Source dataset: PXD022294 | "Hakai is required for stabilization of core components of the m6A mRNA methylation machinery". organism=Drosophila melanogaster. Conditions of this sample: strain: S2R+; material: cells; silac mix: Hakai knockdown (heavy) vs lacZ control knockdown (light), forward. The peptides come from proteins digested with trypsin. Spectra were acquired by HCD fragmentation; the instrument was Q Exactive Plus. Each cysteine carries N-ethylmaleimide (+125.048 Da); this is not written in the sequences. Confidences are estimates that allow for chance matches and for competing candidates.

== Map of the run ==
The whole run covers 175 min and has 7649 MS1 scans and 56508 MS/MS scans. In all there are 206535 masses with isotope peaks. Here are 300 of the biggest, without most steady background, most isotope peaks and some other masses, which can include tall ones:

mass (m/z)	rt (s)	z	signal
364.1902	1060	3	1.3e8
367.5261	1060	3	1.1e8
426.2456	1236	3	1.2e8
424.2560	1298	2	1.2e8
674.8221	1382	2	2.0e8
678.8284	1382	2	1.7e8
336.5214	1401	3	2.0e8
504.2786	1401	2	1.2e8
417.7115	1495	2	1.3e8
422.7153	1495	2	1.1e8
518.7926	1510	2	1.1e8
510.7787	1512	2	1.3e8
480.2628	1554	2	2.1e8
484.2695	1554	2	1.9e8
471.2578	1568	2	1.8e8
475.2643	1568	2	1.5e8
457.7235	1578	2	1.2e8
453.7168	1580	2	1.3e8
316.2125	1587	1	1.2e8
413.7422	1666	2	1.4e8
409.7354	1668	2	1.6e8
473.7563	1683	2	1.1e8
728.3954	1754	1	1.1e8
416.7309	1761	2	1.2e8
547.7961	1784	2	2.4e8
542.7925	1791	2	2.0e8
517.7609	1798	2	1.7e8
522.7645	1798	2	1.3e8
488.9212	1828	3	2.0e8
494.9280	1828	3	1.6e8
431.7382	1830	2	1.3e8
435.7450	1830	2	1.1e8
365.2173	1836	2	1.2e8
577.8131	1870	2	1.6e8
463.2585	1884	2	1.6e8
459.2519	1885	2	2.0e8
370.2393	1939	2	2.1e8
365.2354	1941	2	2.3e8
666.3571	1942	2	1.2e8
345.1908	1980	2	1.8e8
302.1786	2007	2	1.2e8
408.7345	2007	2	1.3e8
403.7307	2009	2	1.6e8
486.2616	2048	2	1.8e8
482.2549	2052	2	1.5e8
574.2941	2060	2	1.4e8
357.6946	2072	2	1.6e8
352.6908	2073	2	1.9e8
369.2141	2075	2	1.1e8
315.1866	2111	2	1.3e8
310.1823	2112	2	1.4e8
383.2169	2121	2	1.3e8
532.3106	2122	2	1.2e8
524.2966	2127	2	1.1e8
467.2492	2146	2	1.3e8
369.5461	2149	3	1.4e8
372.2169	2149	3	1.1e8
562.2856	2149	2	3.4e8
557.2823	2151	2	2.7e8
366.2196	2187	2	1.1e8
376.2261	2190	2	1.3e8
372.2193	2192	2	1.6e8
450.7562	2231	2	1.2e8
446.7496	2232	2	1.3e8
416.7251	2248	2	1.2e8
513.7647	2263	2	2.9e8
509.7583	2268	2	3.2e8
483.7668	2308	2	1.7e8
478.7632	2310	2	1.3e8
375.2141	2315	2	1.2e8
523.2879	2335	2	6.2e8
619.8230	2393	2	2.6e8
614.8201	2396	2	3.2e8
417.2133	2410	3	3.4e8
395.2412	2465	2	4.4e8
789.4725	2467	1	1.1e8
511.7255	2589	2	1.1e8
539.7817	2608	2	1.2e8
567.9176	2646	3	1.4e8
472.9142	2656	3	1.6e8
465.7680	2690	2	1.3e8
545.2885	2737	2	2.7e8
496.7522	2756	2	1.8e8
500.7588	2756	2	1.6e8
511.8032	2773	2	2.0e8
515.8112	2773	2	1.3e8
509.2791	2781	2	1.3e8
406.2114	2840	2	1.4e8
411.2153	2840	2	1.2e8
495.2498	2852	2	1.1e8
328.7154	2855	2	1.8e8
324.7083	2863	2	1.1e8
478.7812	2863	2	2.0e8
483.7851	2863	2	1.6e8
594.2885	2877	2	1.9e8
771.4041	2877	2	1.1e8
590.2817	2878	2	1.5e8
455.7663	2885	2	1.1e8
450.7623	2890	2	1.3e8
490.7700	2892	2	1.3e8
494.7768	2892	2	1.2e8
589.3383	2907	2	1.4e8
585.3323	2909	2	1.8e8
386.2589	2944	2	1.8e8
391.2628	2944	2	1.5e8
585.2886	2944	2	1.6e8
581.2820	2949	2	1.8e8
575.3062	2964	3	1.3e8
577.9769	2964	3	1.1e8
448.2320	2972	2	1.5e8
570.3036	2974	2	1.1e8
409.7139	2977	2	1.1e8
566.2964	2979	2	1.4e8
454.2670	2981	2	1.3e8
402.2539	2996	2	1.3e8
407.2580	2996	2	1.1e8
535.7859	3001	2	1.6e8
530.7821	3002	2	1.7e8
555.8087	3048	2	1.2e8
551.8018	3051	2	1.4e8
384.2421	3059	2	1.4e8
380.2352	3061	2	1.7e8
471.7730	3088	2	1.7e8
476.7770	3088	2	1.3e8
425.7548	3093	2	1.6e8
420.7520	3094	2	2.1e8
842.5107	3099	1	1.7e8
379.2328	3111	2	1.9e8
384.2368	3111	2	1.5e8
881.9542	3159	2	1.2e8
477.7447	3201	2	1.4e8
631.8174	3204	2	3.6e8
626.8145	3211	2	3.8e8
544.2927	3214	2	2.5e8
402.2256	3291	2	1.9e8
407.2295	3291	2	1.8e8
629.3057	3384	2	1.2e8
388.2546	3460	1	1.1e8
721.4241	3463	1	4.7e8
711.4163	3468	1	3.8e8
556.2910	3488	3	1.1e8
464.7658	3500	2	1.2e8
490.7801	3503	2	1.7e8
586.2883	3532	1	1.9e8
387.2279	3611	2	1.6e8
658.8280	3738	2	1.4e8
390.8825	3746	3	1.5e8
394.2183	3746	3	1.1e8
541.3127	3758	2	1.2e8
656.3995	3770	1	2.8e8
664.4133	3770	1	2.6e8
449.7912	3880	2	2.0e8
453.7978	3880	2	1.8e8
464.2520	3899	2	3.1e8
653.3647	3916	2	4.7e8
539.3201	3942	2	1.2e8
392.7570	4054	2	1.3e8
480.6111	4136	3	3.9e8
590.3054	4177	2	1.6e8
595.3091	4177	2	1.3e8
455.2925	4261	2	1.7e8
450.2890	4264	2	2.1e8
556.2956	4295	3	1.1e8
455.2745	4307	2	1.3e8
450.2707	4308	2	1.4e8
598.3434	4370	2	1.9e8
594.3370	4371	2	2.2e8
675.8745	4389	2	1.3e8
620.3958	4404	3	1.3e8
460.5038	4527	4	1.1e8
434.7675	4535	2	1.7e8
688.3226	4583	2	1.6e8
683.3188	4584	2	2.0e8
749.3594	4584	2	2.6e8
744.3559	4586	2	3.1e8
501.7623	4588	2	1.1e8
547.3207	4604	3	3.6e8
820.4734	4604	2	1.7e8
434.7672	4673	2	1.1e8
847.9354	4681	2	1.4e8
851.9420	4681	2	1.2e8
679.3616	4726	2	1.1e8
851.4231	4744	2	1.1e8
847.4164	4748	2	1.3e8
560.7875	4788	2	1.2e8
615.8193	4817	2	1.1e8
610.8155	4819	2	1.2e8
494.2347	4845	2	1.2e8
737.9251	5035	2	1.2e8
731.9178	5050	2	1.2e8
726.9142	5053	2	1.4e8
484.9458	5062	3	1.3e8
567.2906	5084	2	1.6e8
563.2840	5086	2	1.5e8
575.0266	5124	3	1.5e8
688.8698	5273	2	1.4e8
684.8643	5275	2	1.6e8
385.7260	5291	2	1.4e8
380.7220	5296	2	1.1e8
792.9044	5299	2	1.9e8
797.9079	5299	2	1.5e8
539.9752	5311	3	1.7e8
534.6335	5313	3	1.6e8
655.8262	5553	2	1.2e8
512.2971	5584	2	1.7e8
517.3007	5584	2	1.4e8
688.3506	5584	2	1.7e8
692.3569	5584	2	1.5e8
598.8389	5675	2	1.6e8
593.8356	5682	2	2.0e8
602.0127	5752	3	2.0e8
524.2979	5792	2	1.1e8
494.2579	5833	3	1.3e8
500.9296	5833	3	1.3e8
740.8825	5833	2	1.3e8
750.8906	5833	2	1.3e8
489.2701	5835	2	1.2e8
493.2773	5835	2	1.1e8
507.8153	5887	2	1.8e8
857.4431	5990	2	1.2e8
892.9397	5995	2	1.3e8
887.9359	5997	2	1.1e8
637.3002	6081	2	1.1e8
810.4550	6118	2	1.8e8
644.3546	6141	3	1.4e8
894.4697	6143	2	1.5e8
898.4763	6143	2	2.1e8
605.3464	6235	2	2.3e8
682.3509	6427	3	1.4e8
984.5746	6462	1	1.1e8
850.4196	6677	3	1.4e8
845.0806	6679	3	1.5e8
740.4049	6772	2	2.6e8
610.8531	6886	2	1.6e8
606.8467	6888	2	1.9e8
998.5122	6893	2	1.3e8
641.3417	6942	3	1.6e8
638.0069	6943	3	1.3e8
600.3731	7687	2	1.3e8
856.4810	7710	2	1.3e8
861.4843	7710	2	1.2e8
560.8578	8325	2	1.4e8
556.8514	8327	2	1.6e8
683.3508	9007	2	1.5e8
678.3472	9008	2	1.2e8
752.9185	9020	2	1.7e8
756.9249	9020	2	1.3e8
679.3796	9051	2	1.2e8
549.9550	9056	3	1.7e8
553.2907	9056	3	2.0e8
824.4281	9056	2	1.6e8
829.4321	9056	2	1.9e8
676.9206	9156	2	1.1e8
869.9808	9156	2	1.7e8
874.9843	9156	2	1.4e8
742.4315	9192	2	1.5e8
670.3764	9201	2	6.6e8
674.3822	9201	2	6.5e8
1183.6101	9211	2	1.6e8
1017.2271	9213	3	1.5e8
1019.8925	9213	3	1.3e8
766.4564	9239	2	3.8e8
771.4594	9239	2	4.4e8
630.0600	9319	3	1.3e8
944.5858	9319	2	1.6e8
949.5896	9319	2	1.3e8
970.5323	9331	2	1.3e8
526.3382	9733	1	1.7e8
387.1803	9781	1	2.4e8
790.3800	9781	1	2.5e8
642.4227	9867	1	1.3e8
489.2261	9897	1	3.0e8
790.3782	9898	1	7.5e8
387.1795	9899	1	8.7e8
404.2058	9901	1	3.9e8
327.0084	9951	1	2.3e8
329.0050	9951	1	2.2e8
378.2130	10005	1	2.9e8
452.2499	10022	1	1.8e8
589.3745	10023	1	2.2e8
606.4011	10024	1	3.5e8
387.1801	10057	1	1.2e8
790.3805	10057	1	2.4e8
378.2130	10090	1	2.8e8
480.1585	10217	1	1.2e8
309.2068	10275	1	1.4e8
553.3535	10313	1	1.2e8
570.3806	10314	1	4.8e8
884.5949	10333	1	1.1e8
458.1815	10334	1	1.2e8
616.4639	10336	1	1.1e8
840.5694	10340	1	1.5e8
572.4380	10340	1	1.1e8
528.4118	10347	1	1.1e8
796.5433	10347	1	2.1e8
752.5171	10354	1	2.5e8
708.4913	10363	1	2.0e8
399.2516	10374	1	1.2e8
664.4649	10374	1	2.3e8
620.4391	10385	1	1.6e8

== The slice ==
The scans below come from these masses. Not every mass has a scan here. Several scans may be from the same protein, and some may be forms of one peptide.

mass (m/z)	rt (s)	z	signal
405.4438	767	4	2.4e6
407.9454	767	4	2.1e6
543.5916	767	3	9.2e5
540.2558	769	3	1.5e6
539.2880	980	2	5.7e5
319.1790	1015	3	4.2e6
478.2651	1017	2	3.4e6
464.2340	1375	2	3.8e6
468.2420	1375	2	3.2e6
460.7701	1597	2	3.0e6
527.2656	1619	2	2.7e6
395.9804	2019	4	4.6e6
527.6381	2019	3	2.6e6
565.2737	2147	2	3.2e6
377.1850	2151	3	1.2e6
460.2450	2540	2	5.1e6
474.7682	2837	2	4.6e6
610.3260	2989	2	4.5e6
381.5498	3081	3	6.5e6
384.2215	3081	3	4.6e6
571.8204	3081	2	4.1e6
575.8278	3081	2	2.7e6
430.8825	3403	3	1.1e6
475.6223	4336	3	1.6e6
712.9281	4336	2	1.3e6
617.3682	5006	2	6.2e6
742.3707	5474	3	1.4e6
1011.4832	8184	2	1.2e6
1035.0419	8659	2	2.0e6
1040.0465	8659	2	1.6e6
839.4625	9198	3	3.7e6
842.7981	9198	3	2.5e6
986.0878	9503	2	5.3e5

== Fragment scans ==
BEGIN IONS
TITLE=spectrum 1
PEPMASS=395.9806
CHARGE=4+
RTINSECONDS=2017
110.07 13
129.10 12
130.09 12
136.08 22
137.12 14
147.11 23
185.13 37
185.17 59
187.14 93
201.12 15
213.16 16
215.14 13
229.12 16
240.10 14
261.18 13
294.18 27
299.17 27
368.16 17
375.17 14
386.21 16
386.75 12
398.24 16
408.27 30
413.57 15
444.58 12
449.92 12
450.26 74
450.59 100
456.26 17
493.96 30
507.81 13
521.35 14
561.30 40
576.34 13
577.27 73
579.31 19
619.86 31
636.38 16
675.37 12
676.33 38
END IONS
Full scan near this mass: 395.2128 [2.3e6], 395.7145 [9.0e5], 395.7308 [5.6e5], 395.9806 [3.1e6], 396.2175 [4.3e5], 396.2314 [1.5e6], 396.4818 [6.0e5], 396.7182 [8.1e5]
Candidate: TLQSHIEK[+8.0142]DISK[+8.0142]R[+10.0083] 0.99
From: CDK5RAP3 protein homolog (CG30291, Q95SK3)
Labelled peaks: [(185.13, "y1"), (408.27, "y3"), (521.35, "y4"), (261.18, "y4++"), (636.38, "y5"), (386.75, "y6++"), (507.81, "y8++"), (576.34, "y9++"), (619.86, "y10++"), (413.57, "y10+++"), (456.26, "y11+++"), (493.96, "y12+++"), (215.14, "b2"), (675.37, "y11-NH3++"), (187.14, "a2"), (110.07, "imm. H")]

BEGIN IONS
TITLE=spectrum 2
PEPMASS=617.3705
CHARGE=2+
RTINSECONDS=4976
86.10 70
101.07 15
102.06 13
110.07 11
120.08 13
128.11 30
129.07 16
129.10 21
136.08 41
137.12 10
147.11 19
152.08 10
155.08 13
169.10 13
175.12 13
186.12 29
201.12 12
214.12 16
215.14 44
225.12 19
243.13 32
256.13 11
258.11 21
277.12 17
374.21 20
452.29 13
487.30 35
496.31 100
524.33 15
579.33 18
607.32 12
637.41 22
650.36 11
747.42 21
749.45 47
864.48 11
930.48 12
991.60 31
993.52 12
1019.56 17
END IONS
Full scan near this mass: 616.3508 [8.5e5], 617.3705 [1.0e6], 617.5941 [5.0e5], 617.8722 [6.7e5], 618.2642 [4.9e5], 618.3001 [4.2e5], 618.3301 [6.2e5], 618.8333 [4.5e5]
Candidate: LEPGTVLAGGIAK[+8.0142] 0.55
From: Hephaestus, isoform Y (heph, A0A0B4K6W9), if the peptide is right
Labelled peaks: [(524.33, "y6"), (637.41, "y7"), (991.60, "y11"), (496.31, "y11++"), (243.13, "b2"), (137.12, "y1-H2O"), (487.30, "y11-H2O++"), (225.12, "b2-H2O"), (215.14, "a2"), (101.07, "internal AG-CO"), (129.07, "internal AG"), (155.08, "internal PG"), (201.12, "internal TV"), (256.13, "internal PGT"), (86.10, "imm. L/I"), (102.06, "imm. E")]

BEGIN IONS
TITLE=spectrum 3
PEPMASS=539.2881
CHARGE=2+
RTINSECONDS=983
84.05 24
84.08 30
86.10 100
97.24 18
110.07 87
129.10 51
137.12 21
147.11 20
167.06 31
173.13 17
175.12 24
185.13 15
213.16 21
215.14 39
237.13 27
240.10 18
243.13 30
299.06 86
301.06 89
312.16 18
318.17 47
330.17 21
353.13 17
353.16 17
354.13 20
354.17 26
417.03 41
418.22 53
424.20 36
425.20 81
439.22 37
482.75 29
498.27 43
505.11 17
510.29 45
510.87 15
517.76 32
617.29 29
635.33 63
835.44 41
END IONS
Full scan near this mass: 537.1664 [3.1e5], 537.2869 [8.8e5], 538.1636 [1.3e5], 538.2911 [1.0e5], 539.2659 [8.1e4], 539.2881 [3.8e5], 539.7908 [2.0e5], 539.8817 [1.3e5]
Candidate: no confident match

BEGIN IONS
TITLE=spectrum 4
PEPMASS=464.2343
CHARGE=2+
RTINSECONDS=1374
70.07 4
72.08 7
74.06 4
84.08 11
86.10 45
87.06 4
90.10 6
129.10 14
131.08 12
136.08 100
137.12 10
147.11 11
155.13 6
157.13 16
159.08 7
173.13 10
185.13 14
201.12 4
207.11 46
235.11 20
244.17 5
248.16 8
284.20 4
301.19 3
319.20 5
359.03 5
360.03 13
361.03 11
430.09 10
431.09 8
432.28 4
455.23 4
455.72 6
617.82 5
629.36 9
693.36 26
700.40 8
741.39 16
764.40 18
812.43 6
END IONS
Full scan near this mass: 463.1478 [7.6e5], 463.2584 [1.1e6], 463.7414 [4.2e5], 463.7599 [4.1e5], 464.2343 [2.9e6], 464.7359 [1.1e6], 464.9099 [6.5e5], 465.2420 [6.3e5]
Candidate: YANM[+15.9949]LATK 0.99
From: CDK5RAP3 protein homolog (CG30291, Q95SK3)
Labelled peaks: [(147.11, "y1"), (248.16, "y2"), (319.20, "y3"), (432.28, "y4"), (693.36, "y6"), (764.40, "y7"), (235.11, "b2"), (129.10, "y1-H2O"), (301.19, "y3-H2O"), (629.36, "y6-CH4SO"), (700.40, "y7-CH4SO"), (207.11, "a2"), (455.23, "parent-H2O++"), (455.72, "parent-NH3++"), (157.13, "internal LA-CO"), (185.13, "internal LA"), (74.06, "imm. T"), (84.08, "imm. K-NH3"), (86.10, "imm. L/I"), (87.06, "imm. N"), (136.08, "imm. Y")]

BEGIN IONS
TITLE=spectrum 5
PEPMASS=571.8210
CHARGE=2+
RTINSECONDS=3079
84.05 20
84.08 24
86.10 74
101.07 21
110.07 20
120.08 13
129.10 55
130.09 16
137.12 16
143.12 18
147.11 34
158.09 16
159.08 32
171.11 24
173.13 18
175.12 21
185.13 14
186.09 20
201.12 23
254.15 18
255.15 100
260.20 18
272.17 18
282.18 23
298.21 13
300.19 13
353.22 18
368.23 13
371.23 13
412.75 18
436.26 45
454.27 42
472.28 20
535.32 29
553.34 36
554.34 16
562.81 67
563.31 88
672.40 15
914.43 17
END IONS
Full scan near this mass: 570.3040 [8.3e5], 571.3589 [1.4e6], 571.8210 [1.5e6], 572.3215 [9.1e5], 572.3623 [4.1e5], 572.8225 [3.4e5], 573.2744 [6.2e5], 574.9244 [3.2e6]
Candidate: QTQHLFQLK 0.90
From: CDK5RAP3 protein homolog (CG30291, Q95SK3)
Labelled peaks: [(147.11, "y1"), (260.20, "y2"), (535.32, "y4"), (129.10, "y1-H2O"), (130.09, "y1-NH3"), (371.23, "y3-NH3"), (101.07, "a1"), (562.81, "parent-H2O++"), (563.31, "parent-NH3++"), (84.05, "imm. Q-NH3"), (84.08, "imm. K-NH3"), (86.10, "imm. L/I"), (110.07, "imm. H"), (120.08, "imm. F")]

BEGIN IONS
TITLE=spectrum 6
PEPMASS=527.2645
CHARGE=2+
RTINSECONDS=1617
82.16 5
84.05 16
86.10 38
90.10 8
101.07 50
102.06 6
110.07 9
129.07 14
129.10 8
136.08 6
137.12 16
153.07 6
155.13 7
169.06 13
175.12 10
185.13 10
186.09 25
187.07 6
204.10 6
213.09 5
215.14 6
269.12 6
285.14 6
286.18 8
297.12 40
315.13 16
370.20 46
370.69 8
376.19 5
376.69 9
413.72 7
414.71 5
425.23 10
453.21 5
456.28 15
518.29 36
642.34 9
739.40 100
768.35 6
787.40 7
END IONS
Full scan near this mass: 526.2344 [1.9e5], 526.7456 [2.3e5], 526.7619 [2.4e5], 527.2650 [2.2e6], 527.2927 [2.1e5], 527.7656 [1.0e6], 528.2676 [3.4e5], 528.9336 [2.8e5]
Candidate: EGQPDAGLTR[+10.0083] 0.99
From: Hephaestus, isoform Y (heph, A0A0B4K6W9)
Labelled peaks: [(185.13, "y1"), (286.18, "y2"), (456.28, "y4"), (642.34, "y6"), (739.40, "y7"), (370.20, "y7++"), (187.07, "b2"), (315.13, "b3"), (768.35, "b8"), (425.23, "y8-H2O++"), (169.06, "b2-H2O"), (297.12, "b3-H2O"), (102.06, "a1"), (129.07, "internal AG"), (186.09, "internal GQ"), (213.09, "internal PD"), (215.14, "internal LT"), (84.05, "imm. E-H2O"), (86.10, "imm. L/I"), (101.07, "imm. Q")]

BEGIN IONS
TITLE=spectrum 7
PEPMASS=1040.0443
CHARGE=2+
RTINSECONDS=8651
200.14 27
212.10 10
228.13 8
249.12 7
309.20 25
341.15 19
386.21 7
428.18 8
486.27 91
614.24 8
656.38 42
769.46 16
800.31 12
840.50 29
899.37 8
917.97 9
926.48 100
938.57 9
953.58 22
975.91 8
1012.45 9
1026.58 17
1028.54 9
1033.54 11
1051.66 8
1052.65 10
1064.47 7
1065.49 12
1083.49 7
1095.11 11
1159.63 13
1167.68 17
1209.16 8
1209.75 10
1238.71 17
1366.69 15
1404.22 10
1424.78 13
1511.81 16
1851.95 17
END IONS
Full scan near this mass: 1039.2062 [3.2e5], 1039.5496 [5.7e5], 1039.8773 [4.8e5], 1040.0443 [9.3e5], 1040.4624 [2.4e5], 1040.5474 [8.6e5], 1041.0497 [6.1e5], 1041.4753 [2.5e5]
Candidate: NIPNESGEADVIALGIPFGR[+10.0083] 0.99
From: Hephaestus, isoform Y (heph, A0A0B4K6W9)
Labelled peaks: [(486.27, "y4"), (656.38, "y6"), (769.46, "y7"), (840.50, "y8"), (953.58, "y9"), (1052.65, "y10"), (1167.68, "y11"), (1238.71, "y12"), (1424.78, "y14"), (1511.81, "y15"), (1851.95, "y18"), (926.48, "y18++"), (228.13, "b2"), (917.97, "y18-NH3++"), (200.14, "a2"), (212.10, "internal PN"), (341.15, "internal PNE"), (428.18, "internal PNES"), (614.24, "internal PNESGE")]

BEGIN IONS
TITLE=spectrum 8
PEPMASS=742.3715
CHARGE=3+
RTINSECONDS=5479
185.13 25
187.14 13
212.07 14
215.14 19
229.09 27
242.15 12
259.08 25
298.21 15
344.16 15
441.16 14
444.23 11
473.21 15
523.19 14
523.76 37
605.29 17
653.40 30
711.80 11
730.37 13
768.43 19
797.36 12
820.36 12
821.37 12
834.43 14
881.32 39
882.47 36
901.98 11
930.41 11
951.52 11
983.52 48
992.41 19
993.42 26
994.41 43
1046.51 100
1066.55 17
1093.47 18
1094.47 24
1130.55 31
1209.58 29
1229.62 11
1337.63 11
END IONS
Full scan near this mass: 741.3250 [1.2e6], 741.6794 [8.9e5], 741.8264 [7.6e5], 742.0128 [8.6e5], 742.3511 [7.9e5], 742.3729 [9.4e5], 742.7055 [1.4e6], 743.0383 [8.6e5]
Candidate: NNSFQALIQYPDANSAQHAK[+8.0142] 0.90
From: Hephaestus, isoform Y (heph, A0A0B4K6W9)
Labelled peaks: [(834.43, "y8"), (1046.51, "y10"), (523.76, "y10++"), (1209.58, "y11"), (605.29, "y11++"), (1337.63, "y12"), (229.09, "b2"), (212.07, "b2-NH3"), (298.21, "internal ALI")]

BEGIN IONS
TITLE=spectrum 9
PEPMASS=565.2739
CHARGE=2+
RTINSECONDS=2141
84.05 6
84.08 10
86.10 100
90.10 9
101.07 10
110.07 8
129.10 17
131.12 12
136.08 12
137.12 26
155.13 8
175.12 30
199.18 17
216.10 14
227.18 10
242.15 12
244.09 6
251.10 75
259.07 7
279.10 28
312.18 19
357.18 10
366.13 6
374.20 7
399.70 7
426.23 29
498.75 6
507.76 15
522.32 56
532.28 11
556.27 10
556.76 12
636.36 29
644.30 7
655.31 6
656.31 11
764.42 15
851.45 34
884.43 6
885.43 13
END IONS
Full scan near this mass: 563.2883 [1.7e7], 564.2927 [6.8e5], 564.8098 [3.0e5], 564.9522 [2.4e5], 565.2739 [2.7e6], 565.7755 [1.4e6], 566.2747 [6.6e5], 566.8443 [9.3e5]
Candidate: DYSQNPLHR 0.99
From: Hephaestus, isoform Y (heph, A0A0B4K6W9)
Labelled peaks: [(175.12, "y1"), (312.18, "y2"), (522.32, "y4"), (636.36, "y5"), (764.42, "y6"), (851.45, "y7"), (426.23, "y7++"), (507.76, "y8++"), (279.10, "b2"), (366.13, "b3"), (374.20, "y6-NH3++"), (251.10, "a2"), (556.27, "parent-H2O++"), (556.76, "parent-NH3++"), (216.10, "internal SQ"), (84.05, "imm. Q-NH3"), (86.10, "imm. L/I"), (101.07, "imm. Q"), (110.07, "imm. H"), (136.08, "imm. Y")]

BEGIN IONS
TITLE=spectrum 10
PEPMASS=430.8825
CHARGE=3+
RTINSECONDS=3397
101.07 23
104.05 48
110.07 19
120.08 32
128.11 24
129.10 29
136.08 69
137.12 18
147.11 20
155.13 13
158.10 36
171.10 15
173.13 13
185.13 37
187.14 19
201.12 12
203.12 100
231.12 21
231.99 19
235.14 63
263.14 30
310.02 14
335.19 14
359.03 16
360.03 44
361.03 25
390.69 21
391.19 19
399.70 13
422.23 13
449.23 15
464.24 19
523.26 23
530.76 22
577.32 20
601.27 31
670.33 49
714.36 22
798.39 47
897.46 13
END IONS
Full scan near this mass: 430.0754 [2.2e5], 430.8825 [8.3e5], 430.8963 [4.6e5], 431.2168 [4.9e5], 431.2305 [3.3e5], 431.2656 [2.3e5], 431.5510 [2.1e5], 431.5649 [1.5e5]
Candidate: MVYVQFSNHR[+10.0083] 0.99
From: Hephaestus, isoform Y (heph, A0A0B4K6W9)
Labelled peaks: [(185.13, "y1"), (523.26, "y4"), (670.33, "y5"), (798.39, "y6"), (399.70, "y6++"), (897.46, "y7"), (449.23, "y7++"), (530.76, "y8++"), (231.12, "b2"), (390.69, "y6-H2O++"), (391.19, "y6-NH3++"), (203.12, "a2"), (235.14, "internal VY-CO"), (263.14, "internal VY"), (101.07, "imm. Q"), (104.05, "imm. M"), (110.07, "imm. H"), (120.08, "imm. F"), (136.08, "imm. Y")]

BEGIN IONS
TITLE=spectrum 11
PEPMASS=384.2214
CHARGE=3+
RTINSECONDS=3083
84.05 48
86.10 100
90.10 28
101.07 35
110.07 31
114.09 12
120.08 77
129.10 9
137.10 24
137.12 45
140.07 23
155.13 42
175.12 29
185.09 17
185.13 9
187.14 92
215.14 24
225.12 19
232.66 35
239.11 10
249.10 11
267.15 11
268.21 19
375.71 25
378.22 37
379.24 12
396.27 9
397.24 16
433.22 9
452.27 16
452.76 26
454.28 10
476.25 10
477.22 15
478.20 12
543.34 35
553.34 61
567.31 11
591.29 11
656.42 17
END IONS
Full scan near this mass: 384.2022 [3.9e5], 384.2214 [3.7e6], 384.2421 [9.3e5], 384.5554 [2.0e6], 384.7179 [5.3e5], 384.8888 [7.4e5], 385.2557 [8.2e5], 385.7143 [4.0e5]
Relative to scan 5, the neutral mass is about 8.01 Da heavier. Moved by the same mass: that scan's y1 to 155.13, y2 to 268.21, y4 to 543.34.
Candidate: QTQHLFQLK[+8.0142] 0.99
From: CDK5RAP3 protein homolog (CG30291, Q95SK3)
Labelled peaks: [(155.13, "y1"), (268.21, "y2"), (396.27, "y3"), (543.34, "y4"), (656.42, "y5"), (397.24, "y6++"), (137.12, "y1-H2O"), (379.24, "y3-NH3"), (452.76, "y7-NH3++"), (477.22, "b4-H2O"), (478.20, "b4-NH3"), (239.11, "b4-H2O++"), (591.29, "b5-NH3"), (433.22, "b7-H2O++"), (101.07, "a1"), (378.22, "parent-H2O+++"), (84.05, "imm. Q-NH3"), (86.10, "imm. L/I"), (110.07, "imm. H"), (120.08, "imm. F")]

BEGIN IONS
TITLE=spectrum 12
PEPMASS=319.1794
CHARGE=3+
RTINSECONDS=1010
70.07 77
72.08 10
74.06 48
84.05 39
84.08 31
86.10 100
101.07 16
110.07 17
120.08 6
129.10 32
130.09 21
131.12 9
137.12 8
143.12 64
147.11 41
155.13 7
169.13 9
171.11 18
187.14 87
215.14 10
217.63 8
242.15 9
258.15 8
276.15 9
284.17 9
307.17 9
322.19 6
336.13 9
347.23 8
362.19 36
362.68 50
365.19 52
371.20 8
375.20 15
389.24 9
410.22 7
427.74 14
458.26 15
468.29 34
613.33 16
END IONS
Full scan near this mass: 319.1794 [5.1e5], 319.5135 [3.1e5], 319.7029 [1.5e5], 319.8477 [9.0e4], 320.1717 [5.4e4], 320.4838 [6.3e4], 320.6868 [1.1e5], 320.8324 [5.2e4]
Against scan 1, this peptide measures about 625.38 Da lighter. The peaks in common include that scan's b2. Shifted by that mass, divided by the ion's charge: scan 1's y6++ to 74.06 (y1++ here), y10++ to 307.17 (y5++ here).
Candidate: TLQSHIEK 0.99
From: CDK5RAP3 protein homolog (CG30291, Q95SK3)
Labelled peaks: [(147.11, "y1"), (74.06, "y1++"), (276.15, "y2"), (389.24, "y3"), (613.33, "y5"), (307.17, "y5++"), (371.20, "y6++"), (427.74, "y7++"), (215.14, "b2"), (129.10, "y1-H2O"), (130.09, "y1-NH3"), (258.15, "y2-H2O"), (362.19, "y6-H2O++"), (362.68, "y6-NH3++"), (187.14, "a2"), (242.15, "internal LQ"), (84.05, "imm. E-H2O"), (84.08, "imm. K-NH3"), (86.10, "imm. L/I"), (101.07, "imm. Q"), (110.07, "imm. H")]

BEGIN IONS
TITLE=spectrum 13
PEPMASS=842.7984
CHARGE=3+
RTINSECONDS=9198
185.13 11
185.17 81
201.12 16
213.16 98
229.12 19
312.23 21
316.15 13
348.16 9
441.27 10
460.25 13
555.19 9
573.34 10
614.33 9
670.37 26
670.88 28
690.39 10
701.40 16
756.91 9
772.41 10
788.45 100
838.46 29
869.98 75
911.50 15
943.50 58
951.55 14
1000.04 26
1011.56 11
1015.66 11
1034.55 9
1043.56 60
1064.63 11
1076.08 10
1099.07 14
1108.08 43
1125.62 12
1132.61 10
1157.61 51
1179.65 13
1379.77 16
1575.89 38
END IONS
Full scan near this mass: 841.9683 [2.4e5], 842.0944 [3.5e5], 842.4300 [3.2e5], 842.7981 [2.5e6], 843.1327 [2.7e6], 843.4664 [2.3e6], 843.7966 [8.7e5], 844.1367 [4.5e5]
Candidate: VIVESLM[+15.9949]YPVSLDILHQIFQR[+10.0083] 0.99
From: Hephaestus, isoform Y (heph, A0A0B4K6W9)
Labelled peaks: [(185.13, "y1"), (460.25, "y3"), (573.34, "y4"), (701.40, "y5"), (838.46, "y6"), (951.55, "y7"), (1064.63, "y8"), (1179.65, "y9"), (1379.77, "y11"), (690.39, "y11++"), (1575.89, "y13"), (788.45, "y13++"), (869.98, "y14++"), (943.50, "y15++"), (1000.04, "y16++"), (1043.56, "y17++"), (1108.08, "y18++"), (1157.61, "y19++"), (213.16, "b2"), (312.23, "b3"), (441.27, "b4"), (911.50, "y15-CH4SO++"), (1011.56, "y17-CH4SO++"), (1034.55, "y17-H2O++"), (1076.08, "y18-CH4SO++"), (1125.62, "y19-CH4SO++"), (185.17, "a2"), (201.12, "internal SL"), (229.12, "internal VE"), (316.15, "internal VES"), (348.16, "internal SLM[+15.9949]")]

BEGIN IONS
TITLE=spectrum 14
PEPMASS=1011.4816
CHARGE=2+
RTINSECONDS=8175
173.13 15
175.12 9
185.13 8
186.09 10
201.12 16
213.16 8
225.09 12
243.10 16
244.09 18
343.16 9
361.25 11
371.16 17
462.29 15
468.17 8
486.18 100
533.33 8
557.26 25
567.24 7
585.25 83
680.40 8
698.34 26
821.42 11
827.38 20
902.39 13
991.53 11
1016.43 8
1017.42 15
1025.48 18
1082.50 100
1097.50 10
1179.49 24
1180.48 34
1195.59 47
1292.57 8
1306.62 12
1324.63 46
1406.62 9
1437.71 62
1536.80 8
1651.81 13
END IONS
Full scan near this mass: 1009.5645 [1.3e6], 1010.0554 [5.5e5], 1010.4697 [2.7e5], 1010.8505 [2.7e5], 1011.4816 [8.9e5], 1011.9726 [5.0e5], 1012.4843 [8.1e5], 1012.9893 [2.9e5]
Candidate: SLLDGQNIYNGCCTLR picked at isotope +2 0.90
From: Hephaestus, isoform Y (heph, A0A0B4K6W9)
Labelled peaks: [(175.12, "y1"), (902.39, "y6"), (1016.43, "y7"), (1179.49, "y8"), (1292.57, "y9"), (1406.62, "y10"), (201.12, "b2"), (173.13, "a2")]

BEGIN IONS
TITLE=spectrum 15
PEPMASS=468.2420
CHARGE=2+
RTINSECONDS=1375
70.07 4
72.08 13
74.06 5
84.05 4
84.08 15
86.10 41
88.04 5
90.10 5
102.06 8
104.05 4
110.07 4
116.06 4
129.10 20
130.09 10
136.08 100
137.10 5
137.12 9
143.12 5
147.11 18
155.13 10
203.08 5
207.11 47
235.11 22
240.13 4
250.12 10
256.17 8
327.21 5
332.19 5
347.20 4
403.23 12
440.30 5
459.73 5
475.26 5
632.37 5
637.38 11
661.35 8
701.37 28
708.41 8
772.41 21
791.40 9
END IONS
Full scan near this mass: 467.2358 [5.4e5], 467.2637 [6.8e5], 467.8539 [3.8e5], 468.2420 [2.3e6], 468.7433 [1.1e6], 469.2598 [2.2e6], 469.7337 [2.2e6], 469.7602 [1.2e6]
Relative to scan 4, the neutral mass is about 8.02 Da heavier. Recurring here: that scan's b2. Shifted by that mass: scan 4's y1 to 155.13, y2 to 256.17, y3 to 327.21, y4 to 440.30, y6 to 701.37.
Candidate: YANM[+15.9949]LATK[+8.0142] 0.99
From: CDK5RAP3 protein homolog (CG30291, Q95SK3)
Labelled peaks: [(155.13, "y1"), (256.17, "y2"), (327.21, "y3"), (440.30, "y4"), (701.37, "y6"), (772.41, "y7"), (235.11, "b2"), (137.12, "y1-H2O"), (637.38, "y6-CH4SO"), (708.41, "y7-CH4SO"), (207.11, "a2"), (459.73, "parent-NH3++"), (74.06, "imm. T"), (86.10, "imm. L/I"), (104.05, "imm. M"), (136.08, "imm. Y")]

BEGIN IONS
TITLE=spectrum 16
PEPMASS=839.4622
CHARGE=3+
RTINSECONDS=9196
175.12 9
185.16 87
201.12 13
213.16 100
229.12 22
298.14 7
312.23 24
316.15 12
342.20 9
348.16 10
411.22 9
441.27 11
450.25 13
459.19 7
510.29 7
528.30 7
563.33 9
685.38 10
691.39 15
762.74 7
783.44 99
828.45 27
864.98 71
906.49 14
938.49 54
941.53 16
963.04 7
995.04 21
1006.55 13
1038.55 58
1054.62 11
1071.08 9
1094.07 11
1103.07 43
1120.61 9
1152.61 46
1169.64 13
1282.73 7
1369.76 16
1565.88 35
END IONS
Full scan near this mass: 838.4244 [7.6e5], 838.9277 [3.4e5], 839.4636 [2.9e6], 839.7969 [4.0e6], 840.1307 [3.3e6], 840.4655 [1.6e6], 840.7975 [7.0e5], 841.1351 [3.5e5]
Relative to scan 13, the neutral mass is about 10.01 Da lighter. Recurring here: that scan's b2, b3 and b4. Moved by the same mass: scan 13's y1 to 175.12, y3 to 450.25, y4 to 563.33, y5 to 691.39, y6 to 828.45.
Candidate: VIVESLM[+15.9949]YPVSLDILHQIFQR 0.99
From: Hephaestus, isoform Y (heph, A0A0B4K6W9)
Labelled peaks: [(175.12, "y1"), (450.25, "y3"), (563.33, "y4"), (691.39, "y5"), (828.45, "y6"), (941.53, "y7"), (1054.62, "y8"), (1169.64, "y9"), (1282.73, "y10"), (1369.76, "y11"), (685.38, "y11++"), (1565.88, "y13"), (783.44, "y13++"), (864.98, "y14++"), (938.49, "y15++"), (995.04, "y16++"), (1038.55, "y17++"), (1103.07, "y18++"), (1152.61, "y19++"), (213.16, "b2"), (312.23, "b3"), (441.27, "b4"), (528.30, "b5"), (906.49, "y15-CH4SO++"), (963.04, "y16-CH4SO++"), (1006.55, "y17-CH4SO++"), (1071.08, "y18-CH4SO++"), (1094.07, "y18-H2O++"), (1120.61, "y19-CH4SO++"), (510.29, "b5-H2O"), (185.16, "a2"), (201.12, "internal SL"), (229.12, "internal VE"), (298.14, "internal VES-H2O"), (316.15, "internal VES"), (342.20, "internal IVE"), (348.16, "internal SLM[+15.9949]")]

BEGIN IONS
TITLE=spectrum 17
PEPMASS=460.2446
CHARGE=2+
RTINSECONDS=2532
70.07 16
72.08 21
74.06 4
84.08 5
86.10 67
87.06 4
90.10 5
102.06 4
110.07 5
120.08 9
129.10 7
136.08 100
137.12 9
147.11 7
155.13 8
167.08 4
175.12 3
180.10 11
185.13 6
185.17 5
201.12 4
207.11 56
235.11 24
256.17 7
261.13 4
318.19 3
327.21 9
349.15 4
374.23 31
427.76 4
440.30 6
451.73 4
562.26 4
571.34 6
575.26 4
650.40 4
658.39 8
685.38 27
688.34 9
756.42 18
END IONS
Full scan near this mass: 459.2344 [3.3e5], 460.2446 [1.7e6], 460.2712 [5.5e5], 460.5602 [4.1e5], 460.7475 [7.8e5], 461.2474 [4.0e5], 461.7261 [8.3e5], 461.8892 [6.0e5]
Relative to scan 15, this peptide measures about 15.99 Da lighter. The peaks in common include scan 15's b2, y1, y2, y3 and y4. Moved by the same mass: that scan's y6 to 685.38, y7 to 756.42.
Candidate: YANMLATK[+8.0142] 0.99
From: CDK5RAP3 protein homolog (CG30291, Q95SK3)
Labelled peaks: [(155.13, "y1"), (256.17, "y2"), (327.21, "y3"), (440.30, "y4"), (571.34, "y5"), (685.38, "y6"), (756.42, "y7"), (235.11, "b2"), (349.15, "b3"), (137.12, "y1-H2O"), (575.26, "b5-H2O"), (207.11, "a2"), (451.73, "parent-NH3++"), (185.13, "internal LA"), (74.06, "imm. T"), (86.10, "imm. L/I"), (87.06, "imm. N"), (136.08, "imm. Y")]

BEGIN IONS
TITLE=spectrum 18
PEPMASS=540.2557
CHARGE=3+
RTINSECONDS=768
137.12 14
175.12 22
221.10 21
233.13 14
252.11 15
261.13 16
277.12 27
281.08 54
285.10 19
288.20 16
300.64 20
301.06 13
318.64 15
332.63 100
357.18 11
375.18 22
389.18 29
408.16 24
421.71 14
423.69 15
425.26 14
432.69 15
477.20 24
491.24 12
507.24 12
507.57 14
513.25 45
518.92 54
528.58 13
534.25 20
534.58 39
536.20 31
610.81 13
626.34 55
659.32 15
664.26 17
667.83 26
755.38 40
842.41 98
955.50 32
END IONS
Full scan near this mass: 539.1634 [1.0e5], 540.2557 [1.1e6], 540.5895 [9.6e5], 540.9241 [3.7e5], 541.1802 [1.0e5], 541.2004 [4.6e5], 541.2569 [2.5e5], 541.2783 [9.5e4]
Candidate: M[+15.9949]HNHQLSESNHLR 0.99
From: Hephaestus, isoform Y (heph, A0A0B4K6W9)
Labelled peaks: [(175.12, "y1"), (288.20, "y2"), (425.26, "y3"), (626.34, "y5"), (755.38, "y6"), (842.41, "y7"), (421.71, "y7++"), (955.50, "y8"), (610.81, "y10++"), (667.83, "y11++"), (491.24, "y12+++"), (285.10, "b2"), (536.20, "b4"), (664.26, "b5"), (332.63, "b5++"), (389.18, "b6++"), (432.69, "b7++"), (659.32, "y11-NH3++"), (221.10, "b2-CH4SO"), (423.69, "b7-H2O++"), (518.92, "parent-CH4SO+++"), (534.25, "parent-H2O+++"), (534.58, "parent-NH3+++"), (252.11, "internal HN")]

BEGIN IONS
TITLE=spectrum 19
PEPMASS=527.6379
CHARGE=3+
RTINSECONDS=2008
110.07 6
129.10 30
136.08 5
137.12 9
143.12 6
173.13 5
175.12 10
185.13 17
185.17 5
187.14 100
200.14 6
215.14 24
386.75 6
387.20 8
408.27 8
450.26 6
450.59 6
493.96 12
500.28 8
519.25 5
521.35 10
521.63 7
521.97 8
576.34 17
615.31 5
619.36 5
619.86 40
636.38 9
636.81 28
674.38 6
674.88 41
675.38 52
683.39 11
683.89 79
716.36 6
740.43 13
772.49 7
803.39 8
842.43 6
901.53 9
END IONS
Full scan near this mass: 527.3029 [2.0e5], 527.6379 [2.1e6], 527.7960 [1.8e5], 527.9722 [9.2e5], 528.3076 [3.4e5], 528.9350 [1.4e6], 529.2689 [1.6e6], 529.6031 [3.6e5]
Same neutral mass as scan 1, at another charge and at about the same time. Shared peaks include scan 1's y1, y3, y4, y5, y6++, y9++, y10++ and y12+++.
Candidate: TLQSHIEK[+8.0142]DISK[+8.0142]R[+10.0083] 0.99
From: CDK5RAP3 protein homolog (CG30291, Q95SK3)
Labelled peaks: [(185.13, "y1"), (408.27, "y3"), (521.35, "y4"), (636.38, "y5"), (772.49, "y6"), (386.75, "y6++"), (901.53, "y7"), (576.34, "y9++"), (619.86, "y10++"), (683.89, "y11++"), (740.43, "y12++"), (493.96, "y12+++"), (215.14, "b2"), (619.36, "y5-NH3"), (674.88, "y11-H2O++"), (675.38, "y11-NH3++"), (187.14, "a2"), (521.63, "parent-H2O+++"), (521.97, "parent-NH3+++"), (110.07, "imm. H")]

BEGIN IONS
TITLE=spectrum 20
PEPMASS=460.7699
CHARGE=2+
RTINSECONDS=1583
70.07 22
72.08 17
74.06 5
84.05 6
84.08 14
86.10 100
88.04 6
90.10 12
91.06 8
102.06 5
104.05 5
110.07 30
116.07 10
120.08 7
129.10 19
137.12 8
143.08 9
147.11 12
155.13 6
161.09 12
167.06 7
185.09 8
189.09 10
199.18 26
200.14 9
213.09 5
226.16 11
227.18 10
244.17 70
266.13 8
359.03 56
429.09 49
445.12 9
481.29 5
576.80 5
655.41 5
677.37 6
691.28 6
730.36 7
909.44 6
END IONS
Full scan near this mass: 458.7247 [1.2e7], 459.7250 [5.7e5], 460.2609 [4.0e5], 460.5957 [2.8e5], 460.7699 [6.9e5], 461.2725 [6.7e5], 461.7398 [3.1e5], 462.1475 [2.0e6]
Candidate: HQAVQLPK 0.90
From: Hephaestus, isoform Y (heph, A0A0B4K6W9)
Labelled peaks: [(147.11, "y1"), (244.17, "y2"), (655.41, "y6"), (266.13, "b2"), (677.37, "b6"), (129.10, "y1-H2O"), (226.16, "y2-H2O"), (70.07, "imm. P"), (72.08, "imm. V"), (84.05, "imm. Q-NH3"), (84.08, "imm. K-NH3"), (86.10, "imm. L/I"), (110.07, "imm. H")]

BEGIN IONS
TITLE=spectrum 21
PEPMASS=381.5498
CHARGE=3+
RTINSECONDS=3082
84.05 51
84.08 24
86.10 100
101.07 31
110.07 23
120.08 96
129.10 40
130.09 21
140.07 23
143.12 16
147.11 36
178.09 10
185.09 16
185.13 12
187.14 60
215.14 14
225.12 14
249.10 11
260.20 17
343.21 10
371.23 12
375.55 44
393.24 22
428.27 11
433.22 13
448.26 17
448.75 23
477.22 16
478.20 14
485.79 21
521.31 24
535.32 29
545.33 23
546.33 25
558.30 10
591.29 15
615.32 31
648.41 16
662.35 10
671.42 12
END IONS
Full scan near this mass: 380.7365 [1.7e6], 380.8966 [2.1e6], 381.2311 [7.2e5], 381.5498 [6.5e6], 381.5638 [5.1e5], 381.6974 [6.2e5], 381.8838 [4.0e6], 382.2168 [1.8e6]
Same neutral mass as scan 5, in a different charge state and at about the same time. Shared peaks include scan 5's y1, y2 and y4.
Candidate: QTQHLFQLK 0.99
From: CDK5RAP3 protein homolog (CG30291, Q95SK3)
Labelled peaks: [(147.11, "y1"), (260.20, "y2"), (535.32, "y4"), (648.41, "y5"), (393.24, "y6++"), (129.10, "y1-H2O"), (130.09, "y1-NH3"), (371.23, "y3-NH3"), (448.75, "y7-NH3++"), (477.22, "b4-H2O"), (478.20, "b4-NH3"), (591.29, "b5-NH3"), (433.22, "b7-H2O++"), (101.07, "a1"), (375.55, "parent-H2O+++"), (84.05, "imm. Q-NH3"), (84.08, "imm. K-NH3"), (86.10, "imm. L/I"), (110.07, "imm. H"), (120.08, "imm. F")]

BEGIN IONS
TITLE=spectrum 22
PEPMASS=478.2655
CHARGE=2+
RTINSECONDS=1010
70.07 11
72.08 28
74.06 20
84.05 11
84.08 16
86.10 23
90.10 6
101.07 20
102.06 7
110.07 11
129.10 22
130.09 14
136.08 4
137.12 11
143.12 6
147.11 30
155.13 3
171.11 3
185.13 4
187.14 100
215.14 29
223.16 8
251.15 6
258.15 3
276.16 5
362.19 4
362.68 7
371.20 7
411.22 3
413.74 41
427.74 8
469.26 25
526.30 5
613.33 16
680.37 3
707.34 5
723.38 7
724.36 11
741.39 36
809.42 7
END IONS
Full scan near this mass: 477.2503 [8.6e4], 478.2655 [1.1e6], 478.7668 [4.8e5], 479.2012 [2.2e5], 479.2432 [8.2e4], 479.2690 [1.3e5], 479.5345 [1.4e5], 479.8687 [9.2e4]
The same neutral mass as scan 12, in a different charge state and at about the same time. The peaks in common include scan 12's b2, y1, y2, y5, y6++ and y7++.
Candidate: TLQSHIEK 0.99
From: CDK5RAP3 protein homolog (CG30291, Q95SK3)
Labelled peaks: [(147.11, "y1"), (276.16, "y2"), (526.30, "y4"), (613.33, "y5"), (741.39, "y6"), (371.20, "y6++"), (427.74, "y7++"), (215.14, "b2"), (680.37, "b6"), (809.42, "b7"), (129.10, "y1-H2O"), (130.09, "y1-NH3"), (258.15, "y2-H2O"), (723.38, "y6-H2O"), (724.36, "y6-NH3"), (362.19, "y6-H2O++"), (362.68, "y6-NH3++"), (74.06, "a1"), (187.14, "a2"), (469.26, "parent-H2O++"), (223.16, "internal HI-CO"), (251.15, "internal HI"), (84.05, "imm. E-H2O"), (84.08, "imm. K-NH3"), (86.10, "imm. L/I"), (101.07, "imm. Q"), (102.06, "imm. E"), (110.07, "imm. H")]

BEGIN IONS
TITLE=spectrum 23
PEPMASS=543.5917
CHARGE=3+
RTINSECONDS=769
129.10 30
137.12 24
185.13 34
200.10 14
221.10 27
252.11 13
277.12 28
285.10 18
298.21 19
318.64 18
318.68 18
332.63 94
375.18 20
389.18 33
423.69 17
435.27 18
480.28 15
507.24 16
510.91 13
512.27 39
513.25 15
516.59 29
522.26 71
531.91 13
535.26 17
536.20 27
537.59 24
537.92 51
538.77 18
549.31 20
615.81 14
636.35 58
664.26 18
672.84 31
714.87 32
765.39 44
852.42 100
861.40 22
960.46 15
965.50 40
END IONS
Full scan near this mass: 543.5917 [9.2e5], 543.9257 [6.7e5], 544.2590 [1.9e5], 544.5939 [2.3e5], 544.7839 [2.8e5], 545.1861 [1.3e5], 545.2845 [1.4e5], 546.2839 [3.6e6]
Compared with scan 18, this peptide measures about 10.01 Da heavier. Recurring here: scan 18's b2, b4, b5, b5++ and b6++. Shifted by that mass: that scan's y1 to 185.13, y2 to 298.21, y3 to 435.27, y5 to 636.35, y6 to 765.39.
Candidate: M[+15.9949]HNHQLSESNHLR[+10.0083] 0.99
From: Hephaestus, isoform Y (heph, A0A0B4K6W9)
Labelled peaks: [(185.13, "y1"), (298.21, "y2"), (435.27, "y3"), (549.31, "y4"), (636.35, "y5"), (318.68, "y5++"), (765.39, "y6"), (852.42, "y7"), (965.50, "y8"), (615.81, "y10++"), (672.84, "y11++"), (285.10, "b2"), (536.20, "b4"), (664.26, "b5"), (332.63, "b5++"), (389.18, "b6++"), (538.77, "y9-NH3++"), (221.10, "b2-CH4SO"), (423.69, "b7-H2O++"), (522.26, "parent-CH4SO+++"), (537.59, "parent-H2O+++"), (537.92, "parent-NH3+++"), (252.11, "internal HN")]

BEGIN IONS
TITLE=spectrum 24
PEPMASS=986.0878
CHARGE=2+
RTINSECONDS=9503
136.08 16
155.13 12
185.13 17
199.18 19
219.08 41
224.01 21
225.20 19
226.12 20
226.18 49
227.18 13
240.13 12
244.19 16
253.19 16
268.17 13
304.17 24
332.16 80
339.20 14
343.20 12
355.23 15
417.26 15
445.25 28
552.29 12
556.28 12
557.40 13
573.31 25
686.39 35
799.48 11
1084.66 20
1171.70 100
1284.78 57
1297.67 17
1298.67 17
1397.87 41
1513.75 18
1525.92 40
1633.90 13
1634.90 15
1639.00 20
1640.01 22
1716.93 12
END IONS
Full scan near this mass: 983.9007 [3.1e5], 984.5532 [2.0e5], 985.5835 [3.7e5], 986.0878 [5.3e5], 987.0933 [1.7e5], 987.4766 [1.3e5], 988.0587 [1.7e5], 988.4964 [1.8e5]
Candidate: M[+15.9949]ALLQLLSVEEAVLALIK picked at isotope +1 0.90
From: Hephaestus, isoform Y (heph, A0A0B4K6W9)
Labelled peaks: [(557.40, "y5"), (1084.66, "y10"), (1171.70, "y11"), (1284.78, "y12"), (1397.87, "y13"), (1525.92, "y14"), (1639.00, "y15"), (219.08, "b2"), (332.16, "b3"), (445.25, "b4"), (573.31, "b5"), (686.39, "b6"), (799.48, "b7"), (268.17, "b3-CH4SO"), (556.28, "b5-NH3"), (1297.67, "b12-NH3"), (304.17, "a3"), (417.26, "a4"), (185.13, "internal AL"), (199.18, "internal LL-CO"), (227.18, "internal LL"), (355.23, "internal LLQ"), (1298.67, "b12-NH3 13C"), (1640.01, "y15 13C")]

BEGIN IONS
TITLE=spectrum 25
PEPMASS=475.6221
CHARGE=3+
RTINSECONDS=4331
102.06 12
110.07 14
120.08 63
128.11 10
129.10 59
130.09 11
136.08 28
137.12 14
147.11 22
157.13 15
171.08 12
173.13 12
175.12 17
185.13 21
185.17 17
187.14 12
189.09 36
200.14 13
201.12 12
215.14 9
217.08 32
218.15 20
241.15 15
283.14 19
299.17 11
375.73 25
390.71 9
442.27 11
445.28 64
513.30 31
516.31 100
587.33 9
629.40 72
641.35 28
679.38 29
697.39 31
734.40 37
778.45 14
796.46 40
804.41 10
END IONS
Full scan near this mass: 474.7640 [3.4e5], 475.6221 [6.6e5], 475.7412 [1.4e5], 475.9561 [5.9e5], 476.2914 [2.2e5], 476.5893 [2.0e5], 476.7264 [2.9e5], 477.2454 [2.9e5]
Candidate: AKLEPGTVLAGGIAK 0.99
From: Hephaestus, isoform Y (heph, A0A0B4K6W9)
Labelled peaks: [(147.11, "y1"), (218.15, "y2"), (445.28, "y5"), (516.31, "y6"), (629.40, "y7"), (200.14, "b2"), (442.27, "b4"), (697.39, "b7"), (796.46, "b8"), (129.10, "y1-H2O"), (130.09, "y1-NH3"), (201.12, "y2-NH3"), (679.38, "b7-H2O"), (778.45, "b8-H2O"), (157.13, "internal LA-CO"), (185.13, "internal LA"), (299.17, "internal LAGG"), (102.06, "imm. E")]

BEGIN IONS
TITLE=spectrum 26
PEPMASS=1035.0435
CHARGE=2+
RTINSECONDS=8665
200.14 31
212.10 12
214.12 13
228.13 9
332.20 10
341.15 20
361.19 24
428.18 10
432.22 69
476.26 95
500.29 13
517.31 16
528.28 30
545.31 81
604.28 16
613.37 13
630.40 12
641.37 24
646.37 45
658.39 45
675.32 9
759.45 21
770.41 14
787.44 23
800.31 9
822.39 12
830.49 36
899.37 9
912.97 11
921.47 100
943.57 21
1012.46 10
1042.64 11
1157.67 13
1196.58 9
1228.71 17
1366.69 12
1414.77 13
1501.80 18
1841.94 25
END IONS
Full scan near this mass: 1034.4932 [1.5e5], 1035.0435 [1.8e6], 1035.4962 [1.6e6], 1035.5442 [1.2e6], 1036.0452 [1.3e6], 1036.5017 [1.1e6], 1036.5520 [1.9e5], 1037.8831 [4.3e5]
Relative to scan 7, the neutral mass is about 10.00 Da lighter. Shared peaks include scan 7's b2. Moved by the same mass: scan 7's y4 to 476.26, y6 to 646.37, y7 to 759.45, y8 to 830.49, y9 to 943.57.
Candidate: NIPNESGEADVIALGIPFGR 0.99
From: Hephaestus, isoform Y (heph, A0A0B4K6W9)
Labelled peaks: [(476.26, "y4"), (646.37, "y6"), (759.45, "y7"), (830.49, "y8"), (943.57, "y9"), (1042.64, "y10"), (1157.67, "y11"), (1228.71, "y12"), (1414.77, "y14"), (1501.80, "y15"), (1841.94, "y18"), (921.47, "y18++"), (228.13, "b2"), (912.97, "y18-NH3++"), (200.14, "a2"), (212.10, "internal PN"), (341.15, "internal PNE"), (428.18, "internal PNES")]

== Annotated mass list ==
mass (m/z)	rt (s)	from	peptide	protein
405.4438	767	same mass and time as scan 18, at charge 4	M[+15.9949]HNHQLSESNHLR	heph
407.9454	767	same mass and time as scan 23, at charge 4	M[+15.9949]HNHQLSESNHLR[+10.0083]	heph
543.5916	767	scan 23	M[+15.9949]HNHQLSESNHLR[+10.0083]	heph
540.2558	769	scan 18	M[+15.9949]HNHQLSESNHLR	heph
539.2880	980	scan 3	unassigned	-
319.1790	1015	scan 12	TLQSHIEK	CG30291
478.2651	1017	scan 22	TLQSHIEK	CG30291
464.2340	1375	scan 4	YANM[+15.9949]LATK	CG30291
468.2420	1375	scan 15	YANM[+15.9949]LATK[+8.0142]	CG30291
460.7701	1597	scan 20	HQAVQLPK	heph
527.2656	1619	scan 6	EGQPDAGLTR[+10.0083]	heph
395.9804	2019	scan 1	TLQSHIEK[+8.0142]DISK[+8.0142]R[+10.0083]	CG30291
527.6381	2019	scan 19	TLQSHIEK[+8.0142]DISK[+8.0142]R[+10.0083]	CG30291
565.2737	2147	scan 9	DYSQNPLHR	heph
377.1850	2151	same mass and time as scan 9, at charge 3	DYSQNPLHR	heph
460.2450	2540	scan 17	YANMLATK[+8.0142]	CG30291
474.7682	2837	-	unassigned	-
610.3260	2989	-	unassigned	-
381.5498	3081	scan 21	QTQHLFQLK	CG30291
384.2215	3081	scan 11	QTQHLFQLK[+8.0142]	CG30291
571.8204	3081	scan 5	QTQHLFQLK	CG30291
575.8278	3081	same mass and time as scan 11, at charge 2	QTQHLFQLK[+8.0142]	CG30291
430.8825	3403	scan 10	MVYVQFSNHR[+10.0083]	heph
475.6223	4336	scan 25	AKLEPGTVLAGGIAK	heph
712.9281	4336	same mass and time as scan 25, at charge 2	AKLEPGTVLAGGIAK	heph
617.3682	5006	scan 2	LEPGTVLAGGIAK[+8.0142] (uncertain)	heph, if the peptide is right
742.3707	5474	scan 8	NNSFQALIQYPDANSAQHAK[+8.0142]	heph
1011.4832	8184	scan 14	SLLDGQNIYNGCCTLR picked at isotope +2	heph
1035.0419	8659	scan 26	NIPNESGEADVIALGIPFGR	heph
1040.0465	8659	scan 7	NIPNESGEADVIALGIPFGR[+10.0083]	heph
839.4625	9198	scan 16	VIVESLM[+15.9949]YPVSLDILHQIFQR	heph
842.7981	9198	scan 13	VIVESLM[+15.9949]YPVSLDILHQIFQR[+10.0083]	heph
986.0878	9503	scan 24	M[+15.9949]ALLQLLSVEEAVLALIK picked at isotope +1	heph

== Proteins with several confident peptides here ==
- Scans 1, 4, 5, 11, 12, 15, 17, 19, 21 and 22: 4 peptides of CDK5RAP3 protein homolog (CG30291, Q95SK3). These scans cover residues 419-427, 432-439 and 484-496 of its 509 residues.
- Scans 6, 7, 8, 9, 10, 13, 14, 16, 18, 20, 23, 24, 25 and 26: 11 peptides of Hephaestus, isoform Y (heph, A0A0B4K6W9). These scans cover residues 351-365, 374-393, 434-443, 521-541, 554-589, 778-804 and 860-890 of its 898 residues. Scan 2 may belong here too.